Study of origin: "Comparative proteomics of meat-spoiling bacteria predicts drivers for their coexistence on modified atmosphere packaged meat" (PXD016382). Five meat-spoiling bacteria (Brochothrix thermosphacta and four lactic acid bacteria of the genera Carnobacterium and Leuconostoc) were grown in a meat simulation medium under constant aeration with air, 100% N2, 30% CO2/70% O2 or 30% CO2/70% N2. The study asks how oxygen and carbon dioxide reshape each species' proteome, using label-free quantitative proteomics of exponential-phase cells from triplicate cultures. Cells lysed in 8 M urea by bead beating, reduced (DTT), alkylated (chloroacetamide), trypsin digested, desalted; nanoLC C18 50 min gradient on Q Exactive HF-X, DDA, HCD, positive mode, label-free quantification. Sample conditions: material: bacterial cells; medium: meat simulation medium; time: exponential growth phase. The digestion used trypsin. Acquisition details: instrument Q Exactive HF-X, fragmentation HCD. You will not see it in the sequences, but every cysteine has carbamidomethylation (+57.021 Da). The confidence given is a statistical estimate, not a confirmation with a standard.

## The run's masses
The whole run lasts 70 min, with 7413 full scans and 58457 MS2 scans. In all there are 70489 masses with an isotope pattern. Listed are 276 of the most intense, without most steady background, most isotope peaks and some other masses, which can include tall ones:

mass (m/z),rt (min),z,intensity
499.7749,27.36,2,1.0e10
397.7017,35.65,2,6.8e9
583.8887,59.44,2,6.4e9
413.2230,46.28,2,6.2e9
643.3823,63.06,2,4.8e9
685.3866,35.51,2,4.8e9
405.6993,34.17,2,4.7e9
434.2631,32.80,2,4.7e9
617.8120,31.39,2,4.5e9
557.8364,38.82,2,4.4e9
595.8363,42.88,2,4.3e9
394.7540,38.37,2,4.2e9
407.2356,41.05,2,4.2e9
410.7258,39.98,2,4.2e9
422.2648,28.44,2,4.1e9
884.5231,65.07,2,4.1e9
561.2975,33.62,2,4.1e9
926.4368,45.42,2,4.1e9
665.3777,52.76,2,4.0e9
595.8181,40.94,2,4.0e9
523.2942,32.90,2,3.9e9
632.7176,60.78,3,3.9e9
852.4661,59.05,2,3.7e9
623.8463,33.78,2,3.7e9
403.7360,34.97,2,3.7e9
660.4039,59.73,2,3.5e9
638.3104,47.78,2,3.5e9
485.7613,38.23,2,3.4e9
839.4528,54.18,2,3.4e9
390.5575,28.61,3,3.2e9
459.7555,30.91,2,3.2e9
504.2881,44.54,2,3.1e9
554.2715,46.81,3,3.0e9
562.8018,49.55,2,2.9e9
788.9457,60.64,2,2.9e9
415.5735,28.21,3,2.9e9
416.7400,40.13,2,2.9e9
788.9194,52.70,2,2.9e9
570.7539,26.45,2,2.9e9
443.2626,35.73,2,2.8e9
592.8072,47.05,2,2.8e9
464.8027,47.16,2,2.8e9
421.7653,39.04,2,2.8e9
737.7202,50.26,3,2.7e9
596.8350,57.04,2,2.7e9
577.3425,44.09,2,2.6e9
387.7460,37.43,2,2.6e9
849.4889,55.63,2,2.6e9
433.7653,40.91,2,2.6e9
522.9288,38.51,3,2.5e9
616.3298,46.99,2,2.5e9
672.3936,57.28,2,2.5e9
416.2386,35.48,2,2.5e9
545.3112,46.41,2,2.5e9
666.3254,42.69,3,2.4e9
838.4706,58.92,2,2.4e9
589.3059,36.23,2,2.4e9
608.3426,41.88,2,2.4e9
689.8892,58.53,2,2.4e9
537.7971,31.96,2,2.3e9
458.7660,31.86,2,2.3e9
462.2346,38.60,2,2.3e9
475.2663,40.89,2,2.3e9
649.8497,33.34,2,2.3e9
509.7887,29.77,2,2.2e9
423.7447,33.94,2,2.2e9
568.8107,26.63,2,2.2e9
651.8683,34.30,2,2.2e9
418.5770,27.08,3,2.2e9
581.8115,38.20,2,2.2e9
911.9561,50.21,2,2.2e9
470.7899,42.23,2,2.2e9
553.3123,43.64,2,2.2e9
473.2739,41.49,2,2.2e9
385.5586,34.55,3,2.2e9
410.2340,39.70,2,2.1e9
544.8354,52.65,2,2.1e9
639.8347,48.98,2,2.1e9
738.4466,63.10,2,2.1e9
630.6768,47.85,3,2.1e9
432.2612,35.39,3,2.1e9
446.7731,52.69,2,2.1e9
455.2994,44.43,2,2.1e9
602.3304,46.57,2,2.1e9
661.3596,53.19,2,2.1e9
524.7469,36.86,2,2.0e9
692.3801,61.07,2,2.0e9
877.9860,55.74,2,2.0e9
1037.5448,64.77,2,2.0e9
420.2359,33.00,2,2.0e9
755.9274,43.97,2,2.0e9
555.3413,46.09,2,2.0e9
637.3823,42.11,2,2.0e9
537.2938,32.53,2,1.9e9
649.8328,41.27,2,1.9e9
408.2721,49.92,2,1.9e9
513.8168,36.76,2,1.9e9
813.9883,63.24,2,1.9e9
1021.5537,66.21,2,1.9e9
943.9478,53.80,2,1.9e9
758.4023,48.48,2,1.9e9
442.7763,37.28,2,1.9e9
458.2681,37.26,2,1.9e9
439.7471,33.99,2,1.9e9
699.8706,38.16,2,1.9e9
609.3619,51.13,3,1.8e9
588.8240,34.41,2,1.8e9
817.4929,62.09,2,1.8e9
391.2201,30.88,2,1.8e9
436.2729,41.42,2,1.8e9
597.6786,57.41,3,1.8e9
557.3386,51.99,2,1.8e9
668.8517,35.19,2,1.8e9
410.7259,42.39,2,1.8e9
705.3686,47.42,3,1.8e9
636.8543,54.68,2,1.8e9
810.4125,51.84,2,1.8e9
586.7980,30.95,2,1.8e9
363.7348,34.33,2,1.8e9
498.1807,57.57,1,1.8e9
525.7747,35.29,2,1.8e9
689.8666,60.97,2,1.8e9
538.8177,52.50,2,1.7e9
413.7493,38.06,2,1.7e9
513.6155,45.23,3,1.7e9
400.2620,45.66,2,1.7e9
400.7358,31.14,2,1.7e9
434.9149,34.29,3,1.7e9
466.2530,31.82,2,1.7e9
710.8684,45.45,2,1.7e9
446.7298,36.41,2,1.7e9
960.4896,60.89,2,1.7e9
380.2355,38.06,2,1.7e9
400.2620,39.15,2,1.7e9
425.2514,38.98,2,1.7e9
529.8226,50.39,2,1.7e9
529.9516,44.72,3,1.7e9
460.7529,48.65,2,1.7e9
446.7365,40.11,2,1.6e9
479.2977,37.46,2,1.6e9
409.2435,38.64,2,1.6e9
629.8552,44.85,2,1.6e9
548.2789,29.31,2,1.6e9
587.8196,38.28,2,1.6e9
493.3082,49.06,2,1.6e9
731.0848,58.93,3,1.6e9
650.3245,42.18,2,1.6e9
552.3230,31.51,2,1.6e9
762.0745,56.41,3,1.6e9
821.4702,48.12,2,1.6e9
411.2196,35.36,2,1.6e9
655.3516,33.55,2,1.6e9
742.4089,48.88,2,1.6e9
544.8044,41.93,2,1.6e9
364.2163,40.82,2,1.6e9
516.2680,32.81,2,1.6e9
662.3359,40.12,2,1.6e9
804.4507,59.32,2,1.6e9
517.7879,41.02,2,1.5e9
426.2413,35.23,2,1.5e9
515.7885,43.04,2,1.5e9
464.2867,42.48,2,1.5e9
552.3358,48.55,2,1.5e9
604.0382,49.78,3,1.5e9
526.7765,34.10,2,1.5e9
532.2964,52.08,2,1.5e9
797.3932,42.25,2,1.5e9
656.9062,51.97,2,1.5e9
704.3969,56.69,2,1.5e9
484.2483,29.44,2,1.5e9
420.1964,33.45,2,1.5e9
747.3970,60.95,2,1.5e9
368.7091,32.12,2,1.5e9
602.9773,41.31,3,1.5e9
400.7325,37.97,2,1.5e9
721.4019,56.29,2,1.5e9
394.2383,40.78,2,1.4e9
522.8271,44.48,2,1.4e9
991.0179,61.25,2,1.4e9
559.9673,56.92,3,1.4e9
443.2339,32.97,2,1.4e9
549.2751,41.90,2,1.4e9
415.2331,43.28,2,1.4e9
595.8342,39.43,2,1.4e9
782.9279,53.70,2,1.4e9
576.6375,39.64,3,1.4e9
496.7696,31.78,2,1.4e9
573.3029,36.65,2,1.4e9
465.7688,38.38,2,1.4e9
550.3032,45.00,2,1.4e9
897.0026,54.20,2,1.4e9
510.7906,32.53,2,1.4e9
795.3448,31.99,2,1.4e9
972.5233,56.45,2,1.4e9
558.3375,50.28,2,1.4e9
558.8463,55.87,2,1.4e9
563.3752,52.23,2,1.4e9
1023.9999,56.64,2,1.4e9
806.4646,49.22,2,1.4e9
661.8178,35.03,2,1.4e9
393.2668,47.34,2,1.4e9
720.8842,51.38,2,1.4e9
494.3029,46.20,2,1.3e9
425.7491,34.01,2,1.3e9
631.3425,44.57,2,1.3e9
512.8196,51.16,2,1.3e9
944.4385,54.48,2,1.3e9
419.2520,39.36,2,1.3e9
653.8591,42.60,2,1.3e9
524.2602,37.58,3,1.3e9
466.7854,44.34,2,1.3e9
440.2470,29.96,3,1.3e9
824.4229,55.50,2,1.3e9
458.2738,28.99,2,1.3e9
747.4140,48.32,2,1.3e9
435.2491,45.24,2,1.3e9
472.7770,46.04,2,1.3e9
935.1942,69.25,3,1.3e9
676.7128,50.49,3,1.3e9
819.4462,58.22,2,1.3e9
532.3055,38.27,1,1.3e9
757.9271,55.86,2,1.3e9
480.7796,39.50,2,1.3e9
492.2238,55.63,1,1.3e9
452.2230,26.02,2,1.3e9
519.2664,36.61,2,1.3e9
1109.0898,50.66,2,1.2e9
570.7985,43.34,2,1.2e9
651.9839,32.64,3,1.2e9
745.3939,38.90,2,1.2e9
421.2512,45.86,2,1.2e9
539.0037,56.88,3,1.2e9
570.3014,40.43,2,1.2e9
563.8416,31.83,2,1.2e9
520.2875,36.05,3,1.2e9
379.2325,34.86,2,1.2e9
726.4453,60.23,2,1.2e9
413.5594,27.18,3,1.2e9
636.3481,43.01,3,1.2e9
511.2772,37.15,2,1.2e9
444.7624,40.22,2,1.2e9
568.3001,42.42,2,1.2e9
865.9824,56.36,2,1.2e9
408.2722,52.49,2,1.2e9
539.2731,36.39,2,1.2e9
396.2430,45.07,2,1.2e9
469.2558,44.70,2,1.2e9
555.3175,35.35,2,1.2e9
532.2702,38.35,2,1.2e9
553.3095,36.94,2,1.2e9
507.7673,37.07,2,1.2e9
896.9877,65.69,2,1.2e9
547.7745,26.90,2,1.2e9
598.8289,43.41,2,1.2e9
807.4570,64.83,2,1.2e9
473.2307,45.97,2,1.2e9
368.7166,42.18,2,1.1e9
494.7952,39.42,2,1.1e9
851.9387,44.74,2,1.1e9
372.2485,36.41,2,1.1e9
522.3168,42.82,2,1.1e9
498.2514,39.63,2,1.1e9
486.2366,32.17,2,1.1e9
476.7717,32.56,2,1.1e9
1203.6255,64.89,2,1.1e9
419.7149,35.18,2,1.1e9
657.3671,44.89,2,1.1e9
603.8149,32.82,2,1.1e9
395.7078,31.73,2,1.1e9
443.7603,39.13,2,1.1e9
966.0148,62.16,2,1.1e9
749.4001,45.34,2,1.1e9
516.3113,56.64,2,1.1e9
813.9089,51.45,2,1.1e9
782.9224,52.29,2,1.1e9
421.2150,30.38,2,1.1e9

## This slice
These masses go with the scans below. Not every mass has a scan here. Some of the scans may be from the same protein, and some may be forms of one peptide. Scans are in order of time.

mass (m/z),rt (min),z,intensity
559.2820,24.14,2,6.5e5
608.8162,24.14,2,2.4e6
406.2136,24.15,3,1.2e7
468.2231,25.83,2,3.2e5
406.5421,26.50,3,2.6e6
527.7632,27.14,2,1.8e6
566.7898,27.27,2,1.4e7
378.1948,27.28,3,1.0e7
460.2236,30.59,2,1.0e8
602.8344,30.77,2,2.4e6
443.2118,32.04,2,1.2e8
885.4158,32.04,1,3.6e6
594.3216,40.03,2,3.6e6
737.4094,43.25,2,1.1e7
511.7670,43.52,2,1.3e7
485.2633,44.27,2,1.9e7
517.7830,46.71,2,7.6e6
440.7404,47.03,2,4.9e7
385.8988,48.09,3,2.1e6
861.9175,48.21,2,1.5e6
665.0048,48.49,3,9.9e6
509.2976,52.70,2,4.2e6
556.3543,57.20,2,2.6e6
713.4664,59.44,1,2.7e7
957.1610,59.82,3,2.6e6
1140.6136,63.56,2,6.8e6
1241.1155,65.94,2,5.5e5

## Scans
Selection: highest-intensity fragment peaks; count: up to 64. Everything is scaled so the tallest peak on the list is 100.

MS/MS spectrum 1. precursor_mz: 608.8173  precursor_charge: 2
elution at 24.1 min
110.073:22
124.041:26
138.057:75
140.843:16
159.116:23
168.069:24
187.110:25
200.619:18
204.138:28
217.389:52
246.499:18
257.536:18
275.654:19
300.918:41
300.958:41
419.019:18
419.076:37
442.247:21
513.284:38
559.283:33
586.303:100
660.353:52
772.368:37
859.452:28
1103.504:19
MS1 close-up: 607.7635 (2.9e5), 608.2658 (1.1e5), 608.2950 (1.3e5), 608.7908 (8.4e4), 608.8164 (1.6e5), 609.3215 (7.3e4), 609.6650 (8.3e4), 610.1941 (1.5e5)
Peak annotations: 204.14 y(2); 442.25 y(4); 513.28 y(5); 660.35 y(6); 859.45 y(8); 559.28 y(11)++; 187.11 b(2); 159.12 a(2); 110.07 imm(H)
Candidate peptides:
#1 VSGNAQFATHGK [high, 99%]

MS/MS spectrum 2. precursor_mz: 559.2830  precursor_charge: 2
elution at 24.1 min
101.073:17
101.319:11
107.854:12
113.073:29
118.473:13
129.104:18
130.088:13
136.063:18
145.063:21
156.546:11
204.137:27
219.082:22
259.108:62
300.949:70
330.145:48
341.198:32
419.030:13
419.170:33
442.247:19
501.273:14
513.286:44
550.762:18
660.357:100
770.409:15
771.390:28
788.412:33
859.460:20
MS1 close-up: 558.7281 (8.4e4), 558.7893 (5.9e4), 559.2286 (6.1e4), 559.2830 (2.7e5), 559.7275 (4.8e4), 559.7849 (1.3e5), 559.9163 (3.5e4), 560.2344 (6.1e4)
Relative to scan 1, this peptide measures about 99.07 Da lighter. The two peak together, so the shorter may have broken off the longer in the ion source. The peaks in common include scan 1's y(2), y(4), y(5), y(6) and y(8).
Peak annotations: 204.14 y(2); 341.20 y(3); 442.25 y(4); 513.29 y(5); 660.36 y(6); 788.41 y(7); 859.46 y(8); 145.06 b(2); 259.11 b(3); 330.15 b(4); 129.10 y(1)-H2O; 130.09 y(1)-NH3; 770.41 y(7)-H2O; 771.39 y(7)-NH3; 550.76 precursor-NH3++; 101.07 imm(Q)
Candidate peptides:
#1 SGNAQFATHGK [high, 99%]

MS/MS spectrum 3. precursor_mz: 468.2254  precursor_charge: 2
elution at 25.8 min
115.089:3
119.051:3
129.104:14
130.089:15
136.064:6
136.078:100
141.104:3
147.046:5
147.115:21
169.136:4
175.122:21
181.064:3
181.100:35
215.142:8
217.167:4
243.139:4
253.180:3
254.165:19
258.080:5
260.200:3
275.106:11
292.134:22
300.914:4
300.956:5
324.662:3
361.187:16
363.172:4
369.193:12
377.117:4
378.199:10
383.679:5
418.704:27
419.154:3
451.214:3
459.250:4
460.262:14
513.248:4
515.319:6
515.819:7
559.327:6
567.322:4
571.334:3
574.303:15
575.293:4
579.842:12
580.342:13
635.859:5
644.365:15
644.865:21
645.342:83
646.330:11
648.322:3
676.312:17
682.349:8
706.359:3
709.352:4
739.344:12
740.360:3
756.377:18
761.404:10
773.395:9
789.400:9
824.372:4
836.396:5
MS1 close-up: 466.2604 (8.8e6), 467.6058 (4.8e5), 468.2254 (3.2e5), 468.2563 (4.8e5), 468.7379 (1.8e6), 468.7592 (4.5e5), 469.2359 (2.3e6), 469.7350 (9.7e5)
Peak annotations: 175.12 y(1); 361.19 y(3); 460.26 y(4); 559.33 y(5); 706.36 y(6); 377.12 b(3)
Candidate peptides:
#1 NDM(+15.99)VVGER [fairly high, 90%]
Probable co-eluting peptide: YQANVADR (2+, m/z 468.74): 292.13 b(2); 363.17 b(3); 574.30 y(5); 645.34 y(6); 773.40 y(7)

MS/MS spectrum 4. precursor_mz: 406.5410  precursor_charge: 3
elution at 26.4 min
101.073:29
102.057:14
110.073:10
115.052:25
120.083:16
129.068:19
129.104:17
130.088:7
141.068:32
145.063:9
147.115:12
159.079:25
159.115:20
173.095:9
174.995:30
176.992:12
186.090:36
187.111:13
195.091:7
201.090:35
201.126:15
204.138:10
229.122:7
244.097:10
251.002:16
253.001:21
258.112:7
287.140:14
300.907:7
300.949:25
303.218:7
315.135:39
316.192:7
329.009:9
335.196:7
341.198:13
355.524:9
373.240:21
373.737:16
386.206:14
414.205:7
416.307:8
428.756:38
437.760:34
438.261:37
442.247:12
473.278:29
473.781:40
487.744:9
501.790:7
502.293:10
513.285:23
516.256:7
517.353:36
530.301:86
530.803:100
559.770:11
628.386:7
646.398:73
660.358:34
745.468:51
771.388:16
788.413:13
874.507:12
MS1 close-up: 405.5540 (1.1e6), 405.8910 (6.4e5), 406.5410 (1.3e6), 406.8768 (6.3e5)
Against scan 1, the neutral mass is about 0.98 Da heavier. The peaks in common include scan 1's b(2), y(2), y(4), y(5) and y(6). Shifted by that mass, divided by the ion's charge: that scan's y(11)++ to 559.77.
Peak annotations: 147.12 y(1); 204.14 y(2); 341.20 y(3); 442.25 y(4); 513.29 y(5); 660.36 y(6); 788.41 y(7); 487.74 y(9)++; 516.26 y(10)++; 559.77 y(11)++; 187.11 b(2); 129.10 y(1)-H2O; 130.09 y(1)-NH3; 771.39 y(7)-NH3; 159.12 a(2); 101.07 imm(Q); 110.07 imm(H); 120.08 imm(F)
Candidate peptides:
#1 VSGN(+0.98)AQFATHGK [fairly high, 95%]

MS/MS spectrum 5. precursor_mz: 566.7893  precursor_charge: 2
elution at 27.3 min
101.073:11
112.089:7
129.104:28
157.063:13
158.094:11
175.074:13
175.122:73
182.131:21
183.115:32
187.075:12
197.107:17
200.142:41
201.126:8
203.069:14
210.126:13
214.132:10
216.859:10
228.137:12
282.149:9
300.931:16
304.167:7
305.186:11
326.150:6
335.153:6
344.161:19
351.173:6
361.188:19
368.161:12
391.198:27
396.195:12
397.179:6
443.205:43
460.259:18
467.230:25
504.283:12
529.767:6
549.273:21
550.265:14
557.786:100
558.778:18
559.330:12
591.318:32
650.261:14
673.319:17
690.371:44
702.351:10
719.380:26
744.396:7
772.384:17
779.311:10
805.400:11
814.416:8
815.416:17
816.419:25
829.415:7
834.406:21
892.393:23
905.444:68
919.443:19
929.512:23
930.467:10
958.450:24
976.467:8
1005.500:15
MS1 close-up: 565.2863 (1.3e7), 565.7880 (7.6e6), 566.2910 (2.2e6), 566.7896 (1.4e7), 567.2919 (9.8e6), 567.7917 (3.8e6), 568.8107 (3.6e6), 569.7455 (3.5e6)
Against scan 3, this peptide measures about 197.13 Da heavier. Shared peaks include that scan's y(1), y(3), y(4) and y(5).
Peak annotations: 175.12 y(1); 304.17 y(2); 361.19 y(3); 460.26 y(4); 559.33 y(5); 690.37 y(6); 805.40 y(7); 919.44 y(8); 214.13 b(2); 443.21 b(4); 673.32 b(6); 772.38 b(7); 829.42 b(8); 958.45 b(9); 158.09 y(1)-NH3; 344.16 y(3)-NH3; 529.77 y(9)-NH3++; 197.11 b(2)-NH3; 744.40 a(7); 557.79 precursor-H2O++; 112.09 imm(R-NH3)
Candidate peptides:
#1 GRNDMVVGER [high, 99%]

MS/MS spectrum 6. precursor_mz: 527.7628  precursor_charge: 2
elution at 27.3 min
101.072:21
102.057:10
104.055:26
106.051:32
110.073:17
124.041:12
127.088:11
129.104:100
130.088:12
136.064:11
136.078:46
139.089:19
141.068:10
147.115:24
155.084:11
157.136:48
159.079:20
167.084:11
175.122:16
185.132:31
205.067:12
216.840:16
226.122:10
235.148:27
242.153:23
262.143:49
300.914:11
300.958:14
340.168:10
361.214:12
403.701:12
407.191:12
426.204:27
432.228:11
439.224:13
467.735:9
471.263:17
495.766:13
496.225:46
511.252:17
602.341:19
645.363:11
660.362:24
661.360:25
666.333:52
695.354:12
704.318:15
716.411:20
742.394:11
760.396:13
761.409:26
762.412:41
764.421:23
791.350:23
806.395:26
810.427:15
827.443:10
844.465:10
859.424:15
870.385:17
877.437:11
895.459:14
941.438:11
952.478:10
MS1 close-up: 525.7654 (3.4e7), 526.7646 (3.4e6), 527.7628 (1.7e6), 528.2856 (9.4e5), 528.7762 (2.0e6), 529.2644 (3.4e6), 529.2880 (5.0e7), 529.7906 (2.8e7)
Peak annotations: 175.12 y(1); 496.23 y(4); 666.33 y(6); 407.19 y(7)++; 870.39 y(8); 941.44 y(9); 185.13 b(2); 242.15 b(3); 432.23 y(4)-CH4SO; 806.40 y(8)-CH4SO; 877.44 y(9)-CH4SO; 157.14 a(2); 495.77 precursor-CH4SO++; 104.06 imm(M)
Candidate peptides:
#1 LAGM(+15.99)GISM(+15.99)SR [high, 99%]

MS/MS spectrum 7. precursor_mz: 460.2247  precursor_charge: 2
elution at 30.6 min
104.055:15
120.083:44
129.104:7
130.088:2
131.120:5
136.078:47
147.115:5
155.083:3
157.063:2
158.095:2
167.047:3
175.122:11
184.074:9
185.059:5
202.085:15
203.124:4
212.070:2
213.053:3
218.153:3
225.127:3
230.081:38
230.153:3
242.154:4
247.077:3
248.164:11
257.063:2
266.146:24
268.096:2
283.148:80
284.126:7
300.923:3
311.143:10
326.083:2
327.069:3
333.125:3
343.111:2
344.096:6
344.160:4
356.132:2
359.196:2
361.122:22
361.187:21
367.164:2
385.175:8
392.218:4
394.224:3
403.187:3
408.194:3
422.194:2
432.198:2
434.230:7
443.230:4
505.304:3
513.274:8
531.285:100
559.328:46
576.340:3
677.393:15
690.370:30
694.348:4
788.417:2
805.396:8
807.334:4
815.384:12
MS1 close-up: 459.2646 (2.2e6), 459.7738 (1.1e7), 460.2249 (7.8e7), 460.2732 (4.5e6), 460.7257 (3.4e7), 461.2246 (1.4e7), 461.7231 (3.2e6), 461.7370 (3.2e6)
Compared with scan 3, this peptide measures about 16.00 Da lighter. Shared peaks include scan 3's y(1), y(3) and y(5). Shifted by that mass: that scan's b(3) to 361.12, y(6) to 690.37.
Peak annotations: 175.12 y(1); 361.19 y(3); 559.33 y(5); 690.37 y(6); 805.40 y(7); 230.08 b(2); 361.12 b(3); 158.10 y(1)-NH3; 344.16 y(3)-NH3; 443.23 y(4)-NH3; 212.07 b(2)-H2O; 213.05 b(2)-NH3; 343.11 b(3)-H2O; 344.10 b(3)-NH3; 202.09 a(2); 333.13 a(3); 104.06 imm(M)
Candidate peptides:
#1 NDMVVGER [high, 99%]

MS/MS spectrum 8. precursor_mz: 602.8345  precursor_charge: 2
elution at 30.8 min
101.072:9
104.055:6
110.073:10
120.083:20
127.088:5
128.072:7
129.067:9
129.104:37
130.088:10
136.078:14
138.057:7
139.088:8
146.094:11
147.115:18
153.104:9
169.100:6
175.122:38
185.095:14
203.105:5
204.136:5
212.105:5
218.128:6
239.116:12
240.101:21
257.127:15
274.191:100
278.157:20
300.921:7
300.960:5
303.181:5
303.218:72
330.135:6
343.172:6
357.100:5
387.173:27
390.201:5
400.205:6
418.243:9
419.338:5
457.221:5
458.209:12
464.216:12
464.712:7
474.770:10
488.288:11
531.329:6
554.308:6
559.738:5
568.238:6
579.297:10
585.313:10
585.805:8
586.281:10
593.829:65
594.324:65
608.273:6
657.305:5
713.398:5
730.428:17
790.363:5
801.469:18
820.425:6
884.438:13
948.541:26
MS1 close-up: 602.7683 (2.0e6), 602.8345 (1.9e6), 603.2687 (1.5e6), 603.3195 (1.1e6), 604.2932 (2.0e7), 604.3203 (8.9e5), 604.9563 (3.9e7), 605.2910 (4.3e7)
Peak annotations: 175.12 y(1); 303.22 y(2); 418.24 y(3); 531.33 y(4); 730.43 y(6); 801.47 y(7); 948.54 y(8); 474.77 y(8)++; 257.13 b(2); 713.40 y(6)-NH3; 239.12 b(2)-H2O; 240.10 b(2)-NH3; 387.17 b(3)-NH3; 457.22 b(4)-H2O; 458.21 b(4)-NH3; 657.31 b(6)-NH3; 884.44 b(8)-H2O; 101.07 a(1); 593.83 precursor-H2O++; 594.32 precursor-NH3++; 120.08 imm(F)
Candidate peptides:
#1 QQFAQAIDKR [high, 99%]

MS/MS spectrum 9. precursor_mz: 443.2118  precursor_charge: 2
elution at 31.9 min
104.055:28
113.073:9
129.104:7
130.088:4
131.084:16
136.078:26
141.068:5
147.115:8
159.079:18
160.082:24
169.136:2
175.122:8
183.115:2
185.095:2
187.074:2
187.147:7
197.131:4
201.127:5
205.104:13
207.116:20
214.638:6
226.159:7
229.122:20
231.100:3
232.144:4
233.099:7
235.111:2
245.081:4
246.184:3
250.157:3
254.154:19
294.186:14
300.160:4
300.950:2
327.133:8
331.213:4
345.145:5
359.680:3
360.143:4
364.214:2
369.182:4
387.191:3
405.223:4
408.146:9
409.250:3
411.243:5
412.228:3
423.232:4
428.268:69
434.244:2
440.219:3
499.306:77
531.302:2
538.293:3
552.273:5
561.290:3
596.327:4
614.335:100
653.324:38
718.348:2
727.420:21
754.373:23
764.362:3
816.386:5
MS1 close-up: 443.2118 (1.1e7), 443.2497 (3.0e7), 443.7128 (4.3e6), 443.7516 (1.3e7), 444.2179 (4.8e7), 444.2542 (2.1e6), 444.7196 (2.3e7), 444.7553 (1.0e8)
Peak annotations: 147.12 y(1); 294.19 y(2); 423.23 y(3); 552.27 y(4); 653.32 y(5); 754.37 y(6); 233.10 b(2); 129.10 y(1)-H2O; 130.09 y(1)-NH3; 405.22 y(3)-H2O; 205.10 a(2); 104.06 imm(M)
Candidate peptides:
#1 MTTEEFK [high, 99%]

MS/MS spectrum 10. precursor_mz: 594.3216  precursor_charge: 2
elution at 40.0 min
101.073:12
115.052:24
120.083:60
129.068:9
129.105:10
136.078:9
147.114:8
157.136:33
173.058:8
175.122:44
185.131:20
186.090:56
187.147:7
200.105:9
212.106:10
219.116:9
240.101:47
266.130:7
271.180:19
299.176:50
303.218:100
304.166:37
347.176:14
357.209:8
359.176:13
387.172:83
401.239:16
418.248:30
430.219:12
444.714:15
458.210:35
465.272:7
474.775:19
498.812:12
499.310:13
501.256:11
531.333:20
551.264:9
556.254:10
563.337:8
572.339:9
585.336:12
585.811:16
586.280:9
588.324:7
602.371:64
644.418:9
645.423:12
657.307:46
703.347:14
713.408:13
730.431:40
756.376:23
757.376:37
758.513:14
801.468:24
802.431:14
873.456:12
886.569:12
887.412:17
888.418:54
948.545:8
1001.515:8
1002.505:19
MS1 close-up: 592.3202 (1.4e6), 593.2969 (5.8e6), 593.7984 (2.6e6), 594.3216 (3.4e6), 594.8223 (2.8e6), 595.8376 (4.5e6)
Against scan 8, this peptide measures about 17.03 Da lighter. Shared peaks include that scan's y(1), y(2), y(3), y(4), y(6), y(7), y(8) and y(8)++. Shifted by that mass: that scan's b(2) to 240.10.
Peak annotations: 175.12 y(1); 303.22 y(2); 418.25 y(3); 531.33 y(4); 602.37 y(5); 730.43 y(6); 801.47 y(7); 401.24 y(7)++; 948.55 y(8); 474.78 y(8)++; 240.10 b(2); 387.17 b(3); 458.21 b(4); 657.31 b(6); 713.41 y(6)-NH3; 357.21 y(6)-NH3++; 212.11 a(2); 359.18 a(3); 585.81 precursor-NH3++; 157.14 int. AI-CO; 185.13 int. AI; 200.11 int. AQ; 219.12 int. FA; 347.18 int. QFA; 101.07 imm(Q); 120.08 imm(F)
Candidate peptides:
#1 (-17.03)-QQFAQAIDKR [high, 99%]

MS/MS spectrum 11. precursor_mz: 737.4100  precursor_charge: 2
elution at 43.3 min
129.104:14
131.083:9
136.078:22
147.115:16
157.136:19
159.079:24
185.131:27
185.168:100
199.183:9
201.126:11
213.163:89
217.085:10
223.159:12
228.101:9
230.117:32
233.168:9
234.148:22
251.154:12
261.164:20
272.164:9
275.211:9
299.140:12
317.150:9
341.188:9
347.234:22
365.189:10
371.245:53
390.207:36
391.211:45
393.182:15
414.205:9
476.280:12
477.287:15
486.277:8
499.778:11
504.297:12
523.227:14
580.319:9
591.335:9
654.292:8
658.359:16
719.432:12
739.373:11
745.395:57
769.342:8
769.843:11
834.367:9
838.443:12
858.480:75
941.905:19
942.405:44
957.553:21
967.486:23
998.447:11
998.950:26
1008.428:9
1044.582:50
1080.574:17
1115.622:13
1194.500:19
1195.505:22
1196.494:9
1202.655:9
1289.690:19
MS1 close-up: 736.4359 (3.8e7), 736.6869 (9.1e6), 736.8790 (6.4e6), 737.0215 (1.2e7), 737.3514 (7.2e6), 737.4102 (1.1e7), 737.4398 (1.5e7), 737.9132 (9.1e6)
Peak annotations: 371.25 y(3); 486.28 y(4); 658.36 y(6); 745.40 y(7); 858.48 y(8); 957.55 y(9); 1044.58 y(10); 1115.62 y(11); 1202.66 y(12); 1289.69 y(13); 185.13 b(2); 272.16 b(3); 341.19 b(4)-H2O; 157.14 a(2); 317.15 int. ASSA
Candidate peptides:
#1 IASSASVISTADPVR [high, 99%]

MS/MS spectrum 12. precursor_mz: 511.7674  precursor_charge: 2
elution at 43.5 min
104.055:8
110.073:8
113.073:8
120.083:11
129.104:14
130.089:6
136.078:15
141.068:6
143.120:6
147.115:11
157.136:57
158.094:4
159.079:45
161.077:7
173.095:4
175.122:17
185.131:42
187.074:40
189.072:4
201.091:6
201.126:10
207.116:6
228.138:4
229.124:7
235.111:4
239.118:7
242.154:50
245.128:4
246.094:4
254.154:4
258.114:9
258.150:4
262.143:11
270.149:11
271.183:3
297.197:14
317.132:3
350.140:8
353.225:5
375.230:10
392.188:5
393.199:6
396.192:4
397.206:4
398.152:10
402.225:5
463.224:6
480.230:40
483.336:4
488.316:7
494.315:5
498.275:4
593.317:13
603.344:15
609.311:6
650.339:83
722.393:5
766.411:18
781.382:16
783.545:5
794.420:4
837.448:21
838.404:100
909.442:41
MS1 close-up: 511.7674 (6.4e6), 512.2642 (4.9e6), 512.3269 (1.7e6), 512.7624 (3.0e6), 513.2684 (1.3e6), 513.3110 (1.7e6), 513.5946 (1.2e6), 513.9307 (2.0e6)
Compared with scan 6, this peptide measures about 31.99 Da lighter. Recurring here: scan 6's b(2), b(3) and y(1). Moved by the same mass: that scan's y(8) to 838.40, y(9) to 909.44.
Peak annotations: 175.12 y(1); 393.20 y(3); 480.23 y(4); 593.32 y(5); 650.34 y(6); 781.38 y(7); 838.40 y(8); 909.44 y(9); 185.13 b(2); 242.15 b(3); 158.09 y(1)-NH3; 245.13 y(2)-NH3; 157.14 a(2); 161.08 int. GM-CO; 189.07 int. GM; 201.13 int. IS; 246.09 int. GMG; 258.15 int. GIS; 317.13 int. AGMG; 104.06 imm(M)
Candidate peptides:
#1 LAGMGISMSR [high, 99%]

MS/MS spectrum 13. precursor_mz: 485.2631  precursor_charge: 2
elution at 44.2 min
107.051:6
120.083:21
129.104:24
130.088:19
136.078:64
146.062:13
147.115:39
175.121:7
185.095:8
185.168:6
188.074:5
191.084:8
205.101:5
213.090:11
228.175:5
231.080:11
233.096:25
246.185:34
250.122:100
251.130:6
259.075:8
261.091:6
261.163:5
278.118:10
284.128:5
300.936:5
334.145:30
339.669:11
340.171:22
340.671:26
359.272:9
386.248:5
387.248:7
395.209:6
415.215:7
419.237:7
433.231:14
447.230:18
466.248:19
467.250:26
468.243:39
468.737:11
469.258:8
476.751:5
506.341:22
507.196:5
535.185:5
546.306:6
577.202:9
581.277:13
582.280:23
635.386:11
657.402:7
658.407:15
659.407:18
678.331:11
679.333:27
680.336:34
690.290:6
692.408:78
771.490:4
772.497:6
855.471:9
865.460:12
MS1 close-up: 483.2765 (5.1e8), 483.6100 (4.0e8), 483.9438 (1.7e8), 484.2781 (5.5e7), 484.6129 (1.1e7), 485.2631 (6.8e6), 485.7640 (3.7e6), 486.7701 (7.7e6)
Peak annotations: 147.12 y(1); 246.19 y(2); 359.27 y(3); 506.34 y(4); 635.39 y(5); 692.41 y(6); 855.47 y(7); 278.12 b(2); 129.10 y(1)-H2O; 130.09 y(1)-NH3; 228.18 y(2)-H2O; 419.24 y(7)-H2O++; 261.09 b(2)-NH3; 250.12 a(2); 476.75 precursor-NH3++; 261.16 int. FI; 334.15 int. GEF; 447.23 int. GEFI; 120.08 imm(F); 136.08 imm(Y)
Candidate peptides:
#1 NYGEFIVK [high, 99%]

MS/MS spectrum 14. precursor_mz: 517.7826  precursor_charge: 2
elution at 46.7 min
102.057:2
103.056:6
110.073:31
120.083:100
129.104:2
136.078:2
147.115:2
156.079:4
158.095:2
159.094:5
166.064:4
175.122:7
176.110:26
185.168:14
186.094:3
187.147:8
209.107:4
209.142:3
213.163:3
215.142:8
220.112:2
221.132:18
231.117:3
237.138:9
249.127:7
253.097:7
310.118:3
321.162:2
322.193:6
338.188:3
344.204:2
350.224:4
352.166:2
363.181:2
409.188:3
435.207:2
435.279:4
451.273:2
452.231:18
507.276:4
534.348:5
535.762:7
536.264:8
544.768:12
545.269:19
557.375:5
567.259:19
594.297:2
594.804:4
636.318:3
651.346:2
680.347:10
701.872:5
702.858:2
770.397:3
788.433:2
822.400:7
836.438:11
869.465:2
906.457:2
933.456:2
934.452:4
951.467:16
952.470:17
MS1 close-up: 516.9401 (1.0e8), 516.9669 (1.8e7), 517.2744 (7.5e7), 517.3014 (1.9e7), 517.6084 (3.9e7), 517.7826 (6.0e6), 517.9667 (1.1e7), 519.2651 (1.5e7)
Peak annotations: 175.12 y(1); 322.19 y(2); 507.28 y(4); 636.32 y(5); 822.40 y(6); 213.16 b(2); 158.10 y(1)-NH3; 185.17 a(2); 102.06 imm(E); 120.08 imm(F); 159.09 imm(W)
Candidate peptides:
#1 VIWEGQFR [high, 98%]

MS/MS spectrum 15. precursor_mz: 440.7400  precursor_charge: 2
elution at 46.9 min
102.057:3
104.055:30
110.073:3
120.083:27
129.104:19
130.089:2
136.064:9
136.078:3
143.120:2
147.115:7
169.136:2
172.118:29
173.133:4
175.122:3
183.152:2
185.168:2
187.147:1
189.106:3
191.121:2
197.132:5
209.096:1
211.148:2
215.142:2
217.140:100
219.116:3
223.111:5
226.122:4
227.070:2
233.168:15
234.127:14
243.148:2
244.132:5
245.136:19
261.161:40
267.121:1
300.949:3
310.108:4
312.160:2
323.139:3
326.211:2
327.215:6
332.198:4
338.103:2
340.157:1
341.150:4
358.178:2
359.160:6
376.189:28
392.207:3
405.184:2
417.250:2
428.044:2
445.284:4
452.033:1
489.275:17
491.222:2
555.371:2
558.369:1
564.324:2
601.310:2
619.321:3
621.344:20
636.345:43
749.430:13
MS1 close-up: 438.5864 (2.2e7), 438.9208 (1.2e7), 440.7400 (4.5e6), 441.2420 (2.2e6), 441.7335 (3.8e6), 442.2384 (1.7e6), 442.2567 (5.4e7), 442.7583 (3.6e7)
Peak annotations: 147.12 y(1); 261.16 y(2); 376.19 y(3); 489.28 y(4); 636.35 y(5); 749.43 y(6); 245.14 b(2); 392.21 b(3); 129.10 y(1)-H2O; 130.09 y(1)-NH3; 243.15 y(2)-H2O; 244.13 y(2)-NH3; 358.18 y(3)-H2O; 359.16 y(3)-NH3; 619.32 y(5)-NH3; 217.14 a(2); 104.06 imm(M); 120.08 imm(F)
Candidate peptides:
#1 MLFIDNK [high, 99%]

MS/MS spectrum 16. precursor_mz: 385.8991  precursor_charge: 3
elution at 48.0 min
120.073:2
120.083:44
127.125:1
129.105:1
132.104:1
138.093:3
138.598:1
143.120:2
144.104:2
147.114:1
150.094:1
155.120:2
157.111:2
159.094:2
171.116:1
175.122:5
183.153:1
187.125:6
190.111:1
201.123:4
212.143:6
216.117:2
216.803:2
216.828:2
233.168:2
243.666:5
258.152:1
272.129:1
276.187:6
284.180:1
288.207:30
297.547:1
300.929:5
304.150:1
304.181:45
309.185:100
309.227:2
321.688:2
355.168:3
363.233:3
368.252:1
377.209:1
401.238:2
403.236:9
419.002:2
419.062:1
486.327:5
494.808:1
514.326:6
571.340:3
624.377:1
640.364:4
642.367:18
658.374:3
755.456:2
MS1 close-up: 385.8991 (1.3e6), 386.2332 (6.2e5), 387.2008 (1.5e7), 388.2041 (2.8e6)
Peak annotations: 175.12 y(1); 288.21 y(2); 403.24 y(3); 642.37 y(6); 321.69 y(6)++; 755.46 y(7); 304.18 b(2); 401.24 b(3); 201.12 b(3)++; 514.33 b(4); 571.34 b(5); 640.36 b(6); 157.11 y(1)-H2O; 276.19 a(2); 486.33 a(4); 143.12 int. IG-CO; 171.12 int. IG; 355.17 int. GS(-18.01)ID; 120.08 imm(F)
Candidate peptides:
#1 RFPIGS(-18.01)IDIR [medium, 70%]
#2 RFPIGSID(-18.01)IR [very low, 15%]
Positional isomers that this scan does not fully resolve.

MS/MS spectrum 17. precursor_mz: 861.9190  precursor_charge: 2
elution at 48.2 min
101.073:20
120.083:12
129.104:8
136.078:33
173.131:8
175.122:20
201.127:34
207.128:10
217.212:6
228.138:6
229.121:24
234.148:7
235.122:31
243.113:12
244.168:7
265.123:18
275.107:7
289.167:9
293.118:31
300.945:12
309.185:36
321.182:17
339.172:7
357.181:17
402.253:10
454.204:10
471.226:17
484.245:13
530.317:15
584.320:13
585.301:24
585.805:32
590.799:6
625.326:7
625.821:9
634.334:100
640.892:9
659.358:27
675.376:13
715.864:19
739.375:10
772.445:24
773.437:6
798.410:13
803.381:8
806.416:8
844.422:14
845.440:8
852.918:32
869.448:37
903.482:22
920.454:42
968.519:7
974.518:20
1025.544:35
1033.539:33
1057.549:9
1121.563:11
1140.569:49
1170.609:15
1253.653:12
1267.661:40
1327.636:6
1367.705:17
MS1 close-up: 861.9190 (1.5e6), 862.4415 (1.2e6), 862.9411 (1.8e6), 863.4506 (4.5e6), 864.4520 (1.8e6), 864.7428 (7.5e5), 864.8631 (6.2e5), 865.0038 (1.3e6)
Peak annotations: 175.12 y(1); 675.38 y(6); 806.42 y(7); 920.45 y(8); 1033.54 y(9); 1170.61 y(10); 585.81 y(10)++; 1267.66 y(11); 634.33 y(11)++; 715.86 y(12)++; 293.12 b(2); 803.38 b(6); 625.82 y(11)-NH3++; 275.11 b(2)-H2O; 265.12 a(2); 852.92 precursor-H2O++; 101.07 imm(Q); 136.08 imm(Y)
Candidate peptides:
#1 EYYPHLNMGMQAIR [high, 99%]

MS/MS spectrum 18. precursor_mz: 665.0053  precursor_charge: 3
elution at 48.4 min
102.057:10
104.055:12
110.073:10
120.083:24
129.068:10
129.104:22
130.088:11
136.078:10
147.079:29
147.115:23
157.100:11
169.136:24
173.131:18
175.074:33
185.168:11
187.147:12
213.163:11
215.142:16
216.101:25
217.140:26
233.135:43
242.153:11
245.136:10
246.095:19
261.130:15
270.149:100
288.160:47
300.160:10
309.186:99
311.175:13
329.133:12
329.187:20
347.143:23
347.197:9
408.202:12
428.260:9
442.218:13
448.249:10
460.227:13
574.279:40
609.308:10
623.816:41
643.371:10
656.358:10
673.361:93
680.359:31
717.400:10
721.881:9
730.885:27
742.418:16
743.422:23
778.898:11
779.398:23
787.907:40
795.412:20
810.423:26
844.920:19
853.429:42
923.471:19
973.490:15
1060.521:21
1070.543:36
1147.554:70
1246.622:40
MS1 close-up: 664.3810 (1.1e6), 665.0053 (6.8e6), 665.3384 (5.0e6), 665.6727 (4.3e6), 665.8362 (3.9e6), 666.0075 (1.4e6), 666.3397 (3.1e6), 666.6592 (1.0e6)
Peak annotations: 147.12 y(1); 347.20 y(3); 448.25 y(4); 673.36 y(6); 810.42 y(7); 973.49 y(8); 1060.52 y(9); 1147.55 y(10); 574.28 y(10)++; 1246.62 y(11); 623.82 y(11)++; 680.36 y(12)++; 730.89 y(13)++; 787.91 y(14)++; 853.43 y(15)++; 175.07 b(2); 288.16 b(3); 129.10 y(1)-H2O; 130.09 y(1)-NH3; 329.19 y(3)-H2O; 721.88 y(13)-H2O++; 778.90 y(14)-H2O++; 779.40 y(14)-NH3++; 844.92 y(15)-NH3++; 270.15 b(3)-H2O; 147.08 a(2); 185.17 int. LV-CO; 187.15 int. TL-CO; 213.16 int. LV; 215.14 int. TL; 216.10 int. NT; 217.14 int. IM-CO; 245.14 int. IM; 246.10 int. MN; 329.13 int. MNT-H2O; 347.14 int. MNT; 428.26 int. NTLV; 460.23 int. IMNT; 102.06 imm(E); 104.06 imm(M); 110.07 imm(H); 136.08 imm(Y)
Candidate peptides:
#1 SSIMNTLVSSYHPQTAEK [high, 99%]
Probable co-eluting peptide: M(+15.99)IFQSVEFTGR (2+, m/z 665.84): 261.13 b(2); 408.20 b(3); 609.31 y(5); 795.41 y(7); 923.47 y(8); 1070.54 y(9)

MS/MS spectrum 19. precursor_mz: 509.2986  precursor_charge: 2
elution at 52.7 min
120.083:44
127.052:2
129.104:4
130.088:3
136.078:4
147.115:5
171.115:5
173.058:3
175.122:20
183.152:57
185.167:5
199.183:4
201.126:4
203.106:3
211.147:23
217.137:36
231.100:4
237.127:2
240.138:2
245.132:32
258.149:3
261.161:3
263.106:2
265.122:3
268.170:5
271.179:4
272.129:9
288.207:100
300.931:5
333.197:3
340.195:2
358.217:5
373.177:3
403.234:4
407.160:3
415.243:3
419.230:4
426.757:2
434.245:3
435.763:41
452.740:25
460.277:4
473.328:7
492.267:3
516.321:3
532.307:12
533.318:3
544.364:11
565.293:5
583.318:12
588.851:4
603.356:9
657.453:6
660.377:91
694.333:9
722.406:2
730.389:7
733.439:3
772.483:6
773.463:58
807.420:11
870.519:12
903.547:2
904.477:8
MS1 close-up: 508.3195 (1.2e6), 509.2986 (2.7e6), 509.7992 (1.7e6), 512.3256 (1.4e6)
Peak annotations: 175.12 y(1); 288.21 y(2); 403.23 y(3); 516.32 y(4); 603.36 y(5); 660.38 y(6); 773.46 y(7); 870.52 y(8); 435.76 y(8)++; 245.13 b(2); 358.22 b(3); 415.24 b(4); 730.39 b(7); 271.18 y(2)-NH3; 426.76 y(8)-H2O++; 217.14 a(2); 171.12 int. IG; 183.15 int. PI-CO; 201.13 int. SI; 211.15 int. PI; 240.14 int. IGS-H2O; 258.15 int. IGS; 268.17 int. PIG; 373.18 int. GSID; 583.32 int. PIGSID; 120.08 imm(F)
Candidate peptides:
#1 FPIGSIDIR [high, 99%]

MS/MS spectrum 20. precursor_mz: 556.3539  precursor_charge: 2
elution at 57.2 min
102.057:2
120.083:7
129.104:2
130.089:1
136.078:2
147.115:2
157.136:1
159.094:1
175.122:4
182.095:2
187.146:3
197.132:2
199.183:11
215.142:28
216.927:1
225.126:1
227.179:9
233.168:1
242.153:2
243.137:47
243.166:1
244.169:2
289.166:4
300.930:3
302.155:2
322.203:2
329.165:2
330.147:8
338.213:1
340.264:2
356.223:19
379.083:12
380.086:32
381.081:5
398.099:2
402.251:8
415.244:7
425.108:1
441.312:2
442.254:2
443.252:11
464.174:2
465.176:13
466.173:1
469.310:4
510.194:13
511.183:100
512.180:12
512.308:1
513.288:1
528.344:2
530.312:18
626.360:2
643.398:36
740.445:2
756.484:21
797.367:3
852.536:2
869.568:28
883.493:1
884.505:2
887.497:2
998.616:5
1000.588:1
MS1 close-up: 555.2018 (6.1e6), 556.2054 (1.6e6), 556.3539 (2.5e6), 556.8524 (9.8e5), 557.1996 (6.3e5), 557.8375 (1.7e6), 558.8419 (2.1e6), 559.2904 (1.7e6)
Peak annotations: 175.12 y(1); 289.17 y(2); 402.25 y(3); 530.31 y(4); 643.40 y(5); 322.20 y(5)++; 756.48 y(6); 869.57 y(7); 998.62 y(8); 243.14 b(2); 356.22 b(3); 469.31 b(4); 513.29 y(4)-NH3; 852.54 y(7)-NH3; 225.13 b(2)-H2O; 338.21 b(3)-H2O; 215.14 a(2); 441.31 a(4); 199.18 int. LL-CO; 227.18 int. LL; 242.15 int. LQ; 340.26 int. LLL; 102.06 imm(E)
Candidate peptides:
#1 LELLLQLNR [high, 99%]

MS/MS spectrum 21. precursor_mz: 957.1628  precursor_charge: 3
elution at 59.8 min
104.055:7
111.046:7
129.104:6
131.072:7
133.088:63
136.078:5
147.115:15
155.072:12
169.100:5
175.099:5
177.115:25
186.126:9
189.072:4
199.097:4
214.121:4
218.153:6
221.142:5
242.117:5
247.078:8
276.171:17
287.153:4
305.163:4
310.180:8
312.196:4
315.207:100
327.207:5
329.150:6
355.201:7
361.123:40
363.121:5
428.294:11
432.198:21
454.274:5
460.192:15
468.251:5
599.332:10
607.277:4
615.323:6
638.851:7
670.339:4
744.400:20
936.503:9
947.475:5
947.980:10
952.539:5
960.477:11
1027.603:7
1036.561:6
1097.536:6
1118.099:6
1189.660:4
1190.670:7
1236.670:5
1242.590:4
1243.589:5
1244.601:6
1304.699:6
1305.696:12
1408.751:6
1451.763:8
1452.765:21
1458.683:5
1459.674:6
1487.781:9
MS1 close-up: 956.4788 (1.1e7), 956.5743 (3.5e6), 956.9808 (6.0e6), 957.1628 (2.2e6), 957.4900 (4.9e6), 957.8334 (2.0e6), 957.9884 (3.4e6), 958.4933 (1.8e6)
Peak annotations: 599.33 y(5); 638.85 y(12)++; 1487.78 y(14); 744.40 y(14)++; 936.50 y(18)++; 1036.56 y(20)++; 1118.10 y(21)++; 189.07 b(2); 104.06 imm(M); 136.08 imm(Y)
Candidate peptides:
#1 GMEFGLYSIGDLVPNPHTGTAIPAQQR [fairly high, 90%]
Probable co-eluting peptide: MDNVFDYEDIQLIPAK (2+, m/z 955.98): 147.12 y(1); 218.15 y(2); 247.08 b(2); 315.21 y(3); 361.12 b(3); 428.29 y(4); 460.19 b(4); 1189.66 y(10); 1304.70 y(11); 1451.76 y(12)

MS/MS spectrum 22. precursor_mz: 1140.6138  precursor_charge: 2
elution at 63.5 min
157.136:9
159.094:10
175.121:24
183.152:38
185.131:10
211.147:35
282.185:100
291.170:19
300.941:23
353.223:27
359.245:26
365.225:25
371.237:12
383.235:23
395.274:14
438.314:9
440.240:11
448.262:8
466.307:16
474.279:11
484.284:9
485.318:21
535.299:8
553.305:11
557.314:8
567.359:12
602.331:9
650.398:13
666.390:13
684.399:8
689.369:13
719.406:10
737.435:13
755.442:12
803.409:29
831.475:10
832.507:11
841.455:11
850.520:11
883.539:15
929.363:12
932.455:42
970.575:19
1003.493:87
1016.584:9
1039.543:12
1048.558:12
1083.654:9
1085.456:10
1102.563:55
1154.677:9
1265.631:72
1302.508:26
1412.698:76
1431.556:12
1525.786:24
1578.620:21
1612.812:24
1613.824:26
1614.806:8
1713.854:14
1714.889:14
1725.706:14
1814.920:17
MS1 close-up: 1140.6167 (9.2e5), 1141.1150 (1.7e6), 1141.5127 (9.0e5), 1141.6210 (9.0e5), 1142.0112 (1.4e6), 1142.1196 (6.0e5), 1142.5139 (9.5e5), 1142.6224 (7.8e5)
Peak annotations: 175.12 y(1); 359.25 y(3); 474.28 y(4); 602.33 y(5); 689.37 y(6); 803.41 y(7); 932.46 y(8); 1003.49 y(9); 1102.56 y(10); 1265.63 y(11); 1412.70 y(12); 1525.79 y(13); 1612.81 y(14); 1713.85 y(15); 1814.92 y(16); 1048.56 y(19)++; 185.13 b(2); 282.19 b(3); 395.27 b(4); 466.31 b(5); 567.36 b(6); 755.44 b(8); 1039.54 y(19)-H2O++; 650.40 b(7)-H2O; 737.44 b(8)-H2O; 850.52 b(9)-H2O; 157.14 a(2); 438.31 a(5); 183.15 int. LP-CO; 211.15 int. LP; 383.24 int. PIAT; 484.28 int. PIATT; 1613.82 y(14) 13C
Candidate peptides:
#1 ALPIATTSLFYVAENSQDALR [high, 99%]

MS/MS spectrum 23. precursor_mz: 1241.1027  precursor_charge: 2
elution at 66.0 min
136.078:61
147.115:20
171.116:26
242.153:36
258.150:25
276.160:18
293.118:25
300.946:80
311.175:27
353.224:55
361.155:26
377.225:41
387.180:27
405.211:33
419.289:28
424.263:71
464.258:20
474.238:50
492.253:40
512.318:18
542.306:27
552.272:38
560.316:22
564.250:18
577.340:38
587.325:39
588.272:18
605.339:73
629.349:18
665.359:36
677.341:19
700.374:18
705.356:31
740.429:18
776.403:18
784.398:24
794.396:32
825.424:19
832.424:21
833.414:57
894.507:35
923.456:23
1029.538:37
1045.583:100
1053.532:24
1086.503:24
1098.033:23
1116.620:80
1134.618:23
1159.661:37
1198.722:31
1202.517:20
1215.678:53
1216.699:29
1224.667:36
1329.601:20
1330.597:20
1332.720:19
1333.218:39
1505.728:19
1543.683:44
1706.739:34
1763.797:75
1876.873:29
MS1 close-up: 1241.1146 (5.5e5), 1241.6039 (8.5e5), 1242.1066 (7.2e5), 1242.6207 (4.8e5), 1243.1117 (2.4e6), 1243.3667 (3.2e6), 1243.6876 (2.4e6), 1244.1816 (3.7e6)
Peak annotations: 147.12 y(1); 276.16 y(2); 552.27 y(4); 665.36 y(5); 794.40 y(6); 923.46 y(7); 1086.50 y(8); 1329.60 y(10); 1543.68 y(12); 1706.74 y(13); 1763.80 y(14); 1876.87 y(15); 171.12 b(2); 242.15 b(3); 405.21 b(4); 492.25 b(5); 605.34 b(6); 1053.53 b(10); 258.15 y(2)-H2O; 776.40 y(6)-H2O; 474.24 b(5)-H2O; 587.33 b(6)-H2O; 1134.62 b(11)-H2O; 377.23 a(4); 464.26 a(5); 577.34 a(6); 136.08 imm(Y); 1330.60 y(10) 13C
Candidate peptides:
#1 IGAYSLLGYDVQDYEELFEEK [high, 99%]

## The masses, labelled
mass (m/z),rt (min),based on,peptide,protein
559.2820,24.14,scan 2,SGNAQFATHGK,lplJ
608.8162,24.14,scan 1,VSGNAQFATHGK,lplJ
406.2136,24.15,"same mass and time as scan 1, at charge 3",VSGNAQFATHGK,lplJ
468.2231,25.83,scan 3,NDM(+15.99)VVGER,lplJ
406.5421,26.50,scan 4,VSGN(+0.98)AQFATHGK,lplJ
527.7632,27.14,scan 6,LAGM(+15.99)GISM(+15.99)SR,hflX
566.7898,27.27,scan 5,GRNDMVVGER,lplJ
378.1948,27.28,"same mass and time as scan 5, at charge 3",GRNDMVVGER,lplJ
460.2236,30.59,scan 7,NDMVVGER,lplJ
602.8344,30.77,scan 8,QQFAQAIDKR,LLM class flavin-dependent oxidoreductase (A0A1D2LN80)
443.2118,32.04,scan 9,MTTEEFK,lplJ
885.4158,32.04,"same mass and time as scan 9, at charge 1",MTTEEFK,lplJ
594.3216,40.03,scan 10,(-17.03)-QQFAQAIDKR,LLM class flavin-dependent oxidoreductase (A0A1D2LN80)
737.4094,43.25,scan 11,IASSASVISTADPVR,LLM class flavin-dependent oxidoreductase (A0A1D2LN80)
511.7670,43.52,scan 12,LAGMGISMSR,hflX
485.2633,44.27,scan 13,NYGEFIVK,hflX
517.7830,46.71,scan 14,VIWEGQFR,LLM class flavin-dependent oxidoreductase (A0A1D2LN80)
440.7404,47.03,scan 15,MLFIDNK,lplJ
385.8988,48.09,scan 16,RFPIGS(-18.01)IDIR (uncertain),"lplJ, if the peptide is right"
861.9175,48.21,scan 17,EYYPHLNMGMQAIR,LLM class flavin-dependent oxidoreductase (A0A1D2LN80)
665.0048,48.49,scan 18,SSIMNTLVSSYHPQTAEK,hflX
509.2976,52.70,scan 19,FPIGSIDIR,lplJ
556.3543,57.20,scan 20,LELLLQLNR,LLM class flavin-dependent oxidoreductase (A0A1D2LN80)
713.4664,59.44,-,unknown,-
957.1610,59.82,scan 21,GMEFGLYSIGDLVPNPHTGTAIPAQQR,LLM class flavin-dependent oxidoreductase (A0A1D2LN80)
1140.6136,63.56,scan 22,ALPIATTSLFYVAENSQDALR,LLM class flavin-dependent oxidoreductase (A0A1D2LN80)
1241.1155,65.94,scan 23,IGAYSLLGYDVQDYEELFEEK,LLM class flavin-dependent oxidoreductase (A0A1D2LN80)

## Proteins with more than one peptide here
- Scans 1, 2, 3, 4, 5, 7, 9, 15 and 19: 7 peptides of lipoate--protein ligase (lplJ, A0A1D2LUD1). These scans cover residues 1-7, 121-130, 132-143, 193-199 and 257-265 of its 331 residues. Scan 16 may belong here too.
- Scans 6, 12, 13 and 18: 3 peptides of GTPase HflX (hflX, A0A1D2L616). These scans cover residues 130-139, 208-225 and 411-418 of its 418 residues.
- Scans 8, 10, 11, 14, 17, 20, 21, 22 and 23: 8 peptides of LLM class flavin-dependent oxidoreductase (CNY62_03525, A0A1D2LN80). These scans cover residues 11-37, 87-101, 127-156, 160-167, 239-273 and 280-289 of its 351 residues.